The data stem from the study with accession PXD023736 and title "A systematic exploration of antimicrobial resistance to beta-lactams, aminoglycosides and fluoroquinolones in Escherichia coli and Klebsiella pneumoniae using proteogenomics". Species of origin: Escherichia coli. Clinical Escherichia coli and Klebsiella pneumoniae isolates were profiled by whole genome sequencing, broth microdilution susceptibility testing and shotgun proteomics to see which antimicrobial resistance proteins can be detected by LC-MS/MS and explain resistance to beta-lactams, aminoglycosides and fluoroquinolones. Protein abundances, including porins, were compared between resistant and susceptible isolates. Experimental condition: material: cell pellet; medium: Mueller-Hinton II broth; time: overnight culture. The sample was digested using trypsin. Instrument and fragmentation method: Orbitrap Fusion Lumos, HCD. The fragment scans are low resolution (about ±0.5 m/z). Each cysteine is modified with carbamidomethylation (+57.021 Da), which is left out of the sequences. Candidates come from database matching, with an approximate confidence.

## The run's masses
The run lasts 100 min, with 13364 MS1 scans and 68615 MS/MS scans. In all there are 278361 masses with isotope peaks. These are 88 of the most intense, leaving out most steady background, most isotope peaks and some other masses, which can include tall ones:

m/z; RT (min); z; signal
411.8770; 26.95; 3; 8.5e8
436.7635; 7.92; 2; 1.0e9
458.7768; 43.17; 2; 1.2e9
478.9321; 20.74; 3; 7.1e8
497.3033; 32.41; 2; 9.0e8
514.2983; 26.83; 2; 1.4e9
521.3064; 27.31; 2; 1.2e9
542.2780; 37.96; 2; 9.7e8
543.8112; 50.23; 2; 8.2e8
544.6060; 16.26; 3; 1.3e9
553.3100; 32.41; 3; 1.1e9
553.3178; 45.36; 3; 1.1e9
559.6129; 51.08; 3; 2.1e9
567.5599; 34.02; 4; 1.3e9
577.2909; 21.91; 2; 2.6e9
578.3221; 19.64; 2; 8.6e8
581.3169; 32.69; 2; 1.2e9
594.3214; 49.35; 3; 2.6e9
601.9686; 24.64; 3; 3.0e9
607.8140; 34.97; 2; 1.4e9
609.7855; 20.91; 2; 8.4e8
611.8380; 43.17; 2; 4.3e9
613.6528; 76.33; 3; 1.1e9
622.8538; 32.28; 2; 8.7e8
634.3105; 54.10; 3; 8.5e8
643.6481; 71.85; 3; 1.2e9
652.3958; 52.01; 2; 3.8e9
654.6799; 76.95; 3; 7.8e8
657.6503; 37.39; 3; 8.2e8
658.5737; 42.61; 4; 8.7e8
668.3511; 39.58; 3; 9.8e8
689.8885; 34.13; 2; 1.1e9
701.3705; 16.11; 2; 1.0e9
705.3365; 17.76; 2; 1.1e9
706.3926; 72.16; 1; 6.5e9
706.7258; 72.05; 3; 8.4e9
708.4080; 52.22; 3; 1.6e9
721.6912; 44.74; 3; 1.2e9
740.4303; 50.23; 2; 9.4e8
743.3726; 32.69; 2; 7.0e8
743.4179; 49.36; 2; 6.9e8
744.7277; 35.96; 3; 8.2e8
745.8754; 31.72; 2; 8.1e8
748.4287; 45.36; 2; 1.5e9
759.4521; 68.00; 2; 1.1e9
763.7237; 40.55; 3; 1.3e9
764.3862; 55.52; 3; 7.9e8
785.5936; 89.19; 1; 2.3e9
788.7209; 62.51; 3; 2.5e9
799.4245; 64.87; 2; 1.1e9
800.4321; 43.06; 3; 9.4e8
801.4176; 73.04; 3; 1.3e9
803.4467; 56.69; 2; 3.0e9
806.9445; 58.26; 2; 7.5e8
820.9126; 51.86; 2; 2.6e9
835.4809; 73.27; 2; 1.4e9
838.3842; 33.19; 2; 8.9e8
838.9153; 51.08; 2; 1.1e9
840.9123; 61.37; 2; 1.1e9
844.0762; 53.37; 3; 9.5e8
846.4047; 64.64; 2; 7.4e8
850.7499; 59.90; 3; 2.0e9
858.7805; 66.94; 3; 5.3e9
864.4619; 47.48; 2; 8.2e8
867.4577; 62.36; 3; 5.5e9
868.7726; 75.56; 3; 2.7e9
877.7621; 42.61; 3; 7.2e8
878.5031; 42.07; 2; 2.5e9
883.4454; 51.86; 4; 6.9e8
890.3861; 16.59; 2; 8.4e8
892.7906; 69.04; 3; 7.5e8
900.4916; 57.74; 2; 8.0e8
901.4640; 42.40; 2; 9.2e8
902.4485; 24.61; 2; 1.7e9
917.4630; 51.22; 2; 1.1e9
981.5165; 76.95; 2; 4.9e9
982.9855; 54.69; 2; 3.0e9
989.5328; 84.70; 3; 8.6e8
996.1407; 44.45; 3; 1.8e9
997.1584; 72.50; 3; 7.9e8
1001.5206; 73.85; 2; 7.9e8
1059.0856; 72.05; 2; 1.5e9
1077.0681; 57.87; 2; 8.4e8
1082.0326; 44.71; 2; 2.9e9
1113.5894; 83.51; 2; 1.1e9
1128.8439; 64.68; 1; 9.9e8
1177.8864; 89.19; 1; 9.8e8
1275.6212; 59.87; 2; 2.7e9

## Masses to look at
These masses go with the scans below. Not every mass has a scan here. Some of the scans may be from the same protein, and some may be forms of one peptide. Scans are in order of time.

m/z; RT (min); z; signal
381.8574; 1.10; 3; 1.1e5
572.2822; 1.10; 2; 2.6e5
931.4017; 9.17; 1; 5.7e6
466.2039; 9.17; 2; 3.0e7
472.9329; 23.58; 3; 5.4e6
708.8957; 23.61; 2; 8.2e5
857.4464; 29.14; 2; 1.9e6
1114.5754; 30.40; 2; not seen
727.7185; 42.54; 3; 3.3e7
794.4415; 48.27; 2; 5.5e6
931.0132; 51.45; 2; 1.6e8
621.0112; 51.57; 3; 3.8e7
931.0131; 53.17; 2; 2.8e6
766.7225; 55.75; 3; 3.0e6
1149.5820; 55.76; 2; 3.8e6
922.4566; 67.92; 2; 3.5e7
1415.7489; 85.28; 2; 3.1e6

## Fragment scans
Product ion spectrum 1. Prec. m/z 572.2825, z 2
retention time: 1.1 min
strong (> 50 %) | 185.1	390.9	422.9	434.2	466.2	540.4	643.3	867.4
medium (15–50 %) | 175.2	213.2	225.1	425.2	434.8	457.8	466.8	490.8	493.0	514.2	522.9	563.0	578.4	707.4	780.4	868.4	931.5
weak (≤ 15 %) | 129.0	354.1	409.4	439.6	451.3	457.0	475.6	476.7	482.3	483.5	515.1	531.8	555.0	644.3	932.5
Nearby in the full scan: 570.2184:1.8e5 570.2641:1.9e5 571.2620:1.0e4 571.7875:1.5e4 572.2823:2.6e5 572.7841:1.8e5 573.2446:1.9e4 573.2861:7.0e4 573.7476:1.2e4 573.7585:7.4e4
Marked peaks: y1 +R (175.2), y4 +QQM[+15.9949] (578.4), y5 +E (707.4), y6 2+ +H (422.9), y7 +S (931.5), y7 2+ (466.2), y8 2+ +I (522.9), b2 +VI (213.2), a2 (185.1), a4 (409.4), y7 13C (932.5)
Suggested sequence: VISHEQQM[+15.9949]R
Match probability: 99%

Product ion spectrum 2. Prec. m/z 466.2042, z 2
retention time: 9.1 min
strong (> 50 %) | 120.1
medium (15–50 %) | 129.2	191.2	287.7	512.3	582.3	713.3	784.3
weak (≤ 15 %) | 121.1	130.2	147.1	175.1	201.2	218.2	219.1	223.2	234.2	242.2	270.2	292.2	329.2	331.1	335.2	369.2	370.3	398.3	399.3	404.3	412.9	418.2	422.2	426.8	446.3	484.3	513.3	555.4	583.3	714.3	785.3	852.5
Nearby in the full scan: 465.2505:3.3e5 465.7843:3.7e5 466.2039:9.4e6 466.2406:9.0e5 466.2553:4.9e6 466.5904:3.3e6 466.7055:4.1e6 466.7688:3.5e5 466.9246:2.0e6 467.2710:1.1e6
Marked peaks: y1 +K (147.1), y2 +S (234.2), y3 +T (335.2), y4 +S (422.2), y5 +C (582.3), y6 +M (713.3), y7 +A (784.3), b2 +FA (219.1), b7 (785.3), y1-H2O (129.2), b2-H2O (201.2), a2 (191.2), y5 13C (583.3), y6 13C (714.3)
Suggested sequence: FAMCSTSK
Match probability: 99%

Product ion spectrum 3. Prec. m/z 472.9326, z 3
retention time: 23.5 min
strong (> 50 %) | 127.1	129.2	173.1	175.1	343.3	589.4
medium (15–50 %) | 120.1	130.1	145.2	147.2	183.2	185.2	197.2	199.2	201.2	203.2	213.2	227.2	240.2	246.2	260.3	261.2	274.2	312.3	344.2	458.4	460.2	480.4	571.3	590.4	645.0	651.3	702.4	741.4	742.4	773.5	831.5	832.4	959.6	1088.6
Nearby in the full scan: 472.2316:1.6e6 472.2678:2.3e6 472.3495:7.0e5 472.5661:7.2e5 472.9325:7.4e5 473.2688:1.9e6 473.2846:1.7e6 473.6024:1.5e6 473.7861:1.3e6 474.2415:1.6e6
Marked peaks: y1 +R (175.1), y2 +V (274.2), y3 +W (460.2), y4 +E (589.4), y5 +L (702.4), y6 +E (831.5), y7 +K (959.6), y7 2+ (480.4), y8 +E (1088.6), y10 2+ +SI (645.0), b4 (458.4), y4-H2O (571.3), b2-NH3 (199.2), y4 13C (590.4), y6 13C (832.4)
Suggested sequence: KSIEKELEWVR
Match probability: 99%

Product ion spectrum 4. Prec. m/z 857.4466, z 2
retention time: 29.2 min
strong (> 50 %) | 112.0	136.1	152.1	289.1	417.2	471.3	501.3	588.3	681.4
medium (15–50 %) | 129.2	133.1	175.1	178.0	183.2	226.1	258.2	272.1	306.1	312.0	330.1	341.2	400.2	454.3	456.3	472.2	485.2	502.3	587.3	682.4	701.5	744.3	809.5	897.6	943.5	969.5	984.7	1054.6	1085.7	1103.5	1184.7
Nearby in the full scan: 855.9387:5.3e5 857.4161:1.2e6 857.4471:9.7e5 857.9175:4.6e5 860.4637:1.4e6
Marked peaks: y4 (501.3), y5 +S (588.3), y6 +L (701.5), y8 +PV (897.6), y9 +S (984.7), y10 +T (1085.7), y11 +V (1184.7), b2 +CQ (289.1), b3 +Q (417.2), y1-H2O (129.2), y2-NH3 (258.2), b2-NH3 (272.1), b3-NH3 (400.2), a1 (133.1)
Suggested sequence: CQQIVTSPVLSPEQK
Match probability: 99%

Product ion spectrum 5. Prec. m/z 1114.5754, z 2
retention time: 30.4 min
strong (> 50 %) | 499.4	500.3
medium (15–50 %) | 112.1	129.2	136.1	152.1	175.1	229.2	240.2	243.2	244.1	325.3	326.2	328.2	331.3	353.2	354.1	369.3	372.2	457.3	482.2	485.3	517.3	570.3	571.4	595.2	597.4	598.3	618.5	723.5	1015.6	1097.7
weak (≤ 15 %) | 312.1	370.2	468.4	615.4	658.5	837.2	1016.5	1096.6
Marked peaks: y1 +R (175.1), b2 +LE (243.2), b3 +E (372.2), b4 +I (485.3), b5 +I (598.3), a4 (457.3), a5 (570.3)
Suggested sequence: LEEIIQAHDGHNLNVQLER
Match probability: 90%

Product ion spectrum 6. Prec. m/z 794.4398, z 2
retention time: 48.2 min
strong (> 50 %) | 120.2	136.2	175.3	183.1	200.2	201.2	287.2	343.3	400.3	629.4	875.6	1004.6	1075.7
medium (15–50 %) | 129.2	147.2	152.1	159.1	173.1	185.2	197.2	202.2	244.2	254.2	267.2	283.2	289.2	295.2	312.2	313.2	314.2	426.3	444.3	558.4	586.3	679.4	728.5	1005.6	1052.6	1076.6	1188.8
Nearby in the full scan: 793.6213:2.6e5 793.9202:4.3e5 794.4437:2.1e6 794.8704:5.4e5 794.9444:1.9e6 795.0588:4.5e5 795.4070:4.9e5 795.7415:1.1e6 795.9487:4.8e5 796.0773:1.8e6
Marked peaks: y1 +K (147.2), y3 +PV (343.3), y4 +T (444.3), y5 +N (558.4), y6 +A (629.4), y7 +V (728.5), y8 +F (875.6), y9 +E (1004.6), y10 +A (1075.7), y11 +L (1188.8), b2 +IS (201.2), b4 +AQ (400.3), y1-H2O (129.2), y4-H2O (426.3), b2-H2O (183.1), b3-H2O (254.2), a2 (173.1), a3 (244.2), Imm-F (120.2), y9 13C (1005.6), y10 13C (1076.6)
Suggested sequence: ISAQLAEFVANTPVK
Match probability: 99%

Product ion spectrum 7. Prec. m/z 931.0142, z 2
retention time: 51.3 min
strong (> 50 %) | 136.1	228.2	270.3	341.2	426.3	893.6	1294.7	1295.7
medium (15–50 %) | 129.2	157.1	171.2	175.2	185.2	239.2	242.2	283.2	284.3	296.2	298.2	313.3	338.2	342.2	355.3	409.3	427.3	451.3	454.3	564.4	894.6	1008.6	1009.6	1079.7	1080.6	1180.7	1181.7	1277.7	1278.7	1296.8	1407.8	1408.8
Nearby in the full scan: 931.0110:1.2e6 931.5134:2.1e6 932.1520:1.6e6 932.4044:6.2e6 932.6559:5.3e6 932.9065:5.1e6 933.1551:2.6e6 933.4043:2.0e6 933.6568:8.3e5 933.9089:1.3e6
Marked peaks: y1 +R (175.2), y2 +Y (338.2), y3 +L (451.3), y4 +I (564.4), y7 +NSQ (893.6), y8 +D (1008.6), y9 +A (1079.7), y10 +T (1180.7), y11 +N (1294.7), y12 +I (1407.8), b2 +LG (171.2), b3 +V (270.3), b4 +A (341.2), b5 +L (454.3), y1-H2O (157.1), a3 (242.2), a4 (313.3), a5 (426.3), Imm-Y (136.1), y7 13C (894.6), y8 13C (1009.6), y9 13C (1080.6), y10 13C (1181.7), y11 13C (1295.7), y12 13C (1408.8)
Suggested sequence: LGVALINTADNSQILYR
Match probability: 99%

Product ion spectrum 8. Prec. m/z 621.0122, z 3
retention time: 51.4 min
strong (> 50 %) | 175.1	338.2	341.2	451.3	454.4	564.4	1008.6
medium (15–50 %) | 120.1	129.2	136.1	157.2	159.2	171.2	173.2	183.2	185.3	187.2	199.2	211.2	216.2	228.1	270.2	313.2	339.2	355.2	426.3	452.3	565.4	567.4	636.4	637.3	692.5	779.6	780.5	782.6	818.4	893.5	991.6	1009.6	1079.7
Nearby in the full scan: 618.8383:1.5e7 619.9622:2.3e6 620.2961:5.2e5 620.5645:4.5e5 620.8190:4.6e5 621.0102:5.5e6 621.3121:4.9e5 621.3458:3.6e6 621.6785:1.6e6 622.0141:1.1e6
The same neutral mass as scan 7, at another charge and at about the same time. Recurring here: scan 7's b5, y1, y2, y3, y4, y7, y8 and y9.
Marked peaks: y1 +R (175.1), y2 +Y (338.2), y3 +L (451.3), y4 +I (564.4), y5 +Q (692.5), y6 +S (779.6), y7 +N (893.5), y8 +D (1008.6), y9 +A (1079.7), b2 +LG (171.2), b3 +V (270.2), b4 +A (341.2), b5 +L (454.4), b6 +I (567.4), b8 +NT (782.6), y1-H2O (157.2), a4 (313.2), Imm-Y (136.1), y3 13C (452.3), y4 13C (565.4), y8 13C (1009.6)
Suggested sequence: LGVALINTADNSQILYR
Match probability: 99%

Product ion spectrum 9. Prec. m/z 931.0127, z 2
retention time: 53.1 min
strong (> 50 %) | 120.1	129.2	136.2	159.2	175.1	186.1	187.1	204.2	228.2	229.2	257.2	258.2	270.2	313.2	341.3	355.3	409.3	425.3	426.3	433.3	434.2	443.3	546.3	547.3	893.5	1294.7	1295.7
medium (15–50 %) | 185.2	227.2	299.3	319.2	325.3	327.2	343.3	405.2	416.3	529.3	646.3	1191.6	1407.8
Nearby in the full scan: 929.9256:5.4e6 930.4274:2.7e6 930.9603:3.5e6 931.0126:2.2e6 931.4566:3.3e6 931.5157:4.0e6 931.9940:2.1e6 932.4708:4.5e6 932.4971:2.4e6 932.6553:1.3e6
The same precursor as scan 7, but 2 min later. Shared peaks include that scan's b3, b4, y1, y7, y11 and y12.
Marked peaks: y1 +R (175.1), y7 (893.5), y11 (1294.7), y12 +I (1407.8), b3 +LGV (270.2), b4 +A (341.3), y3-H2O (433.3), y4-H2O (546.3), a4 (313.2), Imm-Y (136.2), y11 13C (1295.7)
Suggested sequence: LGVALINTADNSQILYR
Match probability: 90%

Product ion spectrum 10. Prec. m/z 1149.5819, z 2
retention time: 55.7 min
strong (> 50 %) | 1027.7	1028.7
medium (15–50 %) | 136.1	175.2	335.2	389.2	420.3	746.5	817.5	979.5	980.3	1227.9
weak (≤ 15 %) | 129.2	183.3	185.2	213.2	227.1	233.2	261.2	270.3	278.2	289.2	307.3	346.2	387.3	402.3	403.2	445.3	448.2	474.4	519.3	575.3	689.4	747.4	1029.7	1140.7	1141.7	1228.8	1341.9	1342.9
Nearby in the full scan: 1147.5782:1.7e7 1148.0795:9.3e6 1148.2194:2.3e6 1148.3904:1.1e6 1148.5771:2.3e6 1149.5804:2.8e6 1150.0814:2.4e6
Marked peaks: y1 +R (175.2), y3 +LV (387.3), y5 +ST (575.3), y7 +GG (689.4), y8 +G (746.5), y9 +A (817.5), y11 +PL (1027.7), y12 +L (1140.7), y13 +S (1227.9), y14 +N (1341.9), b3 +GGY (278.2), b4 +G (335.2), b5 +I (448.2), b3-NH3 (261.2), a4 (307.3), a5 (420.3), a6 (519.3), Imm-Y (136.1), y8 13C (747.4), y11 13C (1028.7), y12 13C (1141.7), y13 13C (1228.8), y14 13C (1342.9)
Suggested sequence: GGYGIVSCYNSLPLAGGGSTLVR
Match probability: 99%

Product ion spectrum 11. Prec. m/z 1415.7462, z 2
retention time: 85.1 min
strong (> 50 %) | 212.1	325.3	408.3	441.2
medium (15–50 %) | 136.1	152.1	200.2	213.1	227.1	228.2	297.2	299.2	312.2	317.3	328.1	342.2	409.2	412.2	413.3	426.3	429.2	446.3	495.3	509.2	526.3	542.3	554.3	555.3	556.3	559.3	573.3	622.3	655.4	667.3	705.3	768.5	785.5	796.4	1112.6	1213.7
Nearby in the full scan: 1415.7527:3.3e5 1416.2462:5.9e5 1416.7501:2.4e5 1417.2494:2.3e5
Marked peaks: y3 +VAK (317.3), y4 +E (446.3), y5 +L (559.3), y7 +LL (785.5), y10 +PDD (1112.6), y11 +T (1213.7), b2 +QV (228.2), b4 +SP (412.2), b5 +N (526.3), y3-H2O (299.2), y4-NH3 (429.2), y5-NH3 (542.3), y6-NH3 (655.4), b3-H2O (297.2), b5-NH3 (509.2), b6-NH3 (622.3), a2 or y2-H2O (200.2), Imm-Y (136.1)
Suggested sequence: QVSPNLTFIYDPEITPDDLLLEVAK
Match probability: 90%

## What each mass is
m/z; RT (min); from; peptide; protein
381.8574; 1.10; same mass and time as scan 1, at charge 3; VISHEQQM[+15.9949]R; yjjI
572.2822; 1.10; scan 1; VISHEQQM[+15.9949]R; yjjI
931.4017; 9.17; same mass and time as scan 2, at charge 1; FAMCSTSK; blaCTX-M-15
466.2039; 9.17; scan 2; FAMCSTSK; blaCTX-M-15
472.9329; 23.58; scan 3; KSIEKELEWVR; ettA
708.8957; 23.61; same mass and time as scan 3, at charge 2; KSIEKELEWVR; ettA
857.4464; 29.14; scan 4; CQQIVTSPVLSPEQK; yjjI
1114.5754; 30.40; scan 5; LEEIIQAHDGHNLNVQLER; ettA
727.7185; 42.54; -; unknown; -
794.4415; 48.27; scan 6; ISAQLAEFVANTPVK; yjjI
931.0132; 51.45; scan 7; LGVALINTADNSQILYR; blaCTX-M-15
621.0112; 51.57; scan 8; LGVALINTADNSQILYR; blaCTX-M-15
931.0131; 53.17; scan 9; LGVALINTADNSQILYR; blaCTX-M-15
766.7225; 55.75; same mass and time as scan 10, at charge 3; GGYGIVSCYNSLPLAGGGSTLVR; yjjI
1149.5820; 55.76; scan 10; GGYGIVSCYNSLPLAGGGSTLVR; yjjI
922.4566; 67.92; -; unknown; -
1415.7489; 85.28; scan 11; QVSPNLTFIYDPEITPDDLLLEVAK; yjjI

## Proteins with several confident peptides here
- Scans 1, 4, 6, 10 and 11: 5 peptides of Uncharacterized protein YjjI (yjjI, P37342). These scans cover residues 13-27, 182-206, 229-251, 352-366 and 505-513 of its 516 residues.
- Scans 2, 7, 8 and 9: 2 peptides of Beta-lactamase (blaCTX-M-15, A0A348AW30). These scans cover residues 48-64 and 69-76 of its 291 residues.
- Scans 3 and 5: 2 peptides of Energy-dependent translational throttle protein EttA (ettA, P0A9W4). These scans cover residues 128-146 and 267-277 of its 555 residues.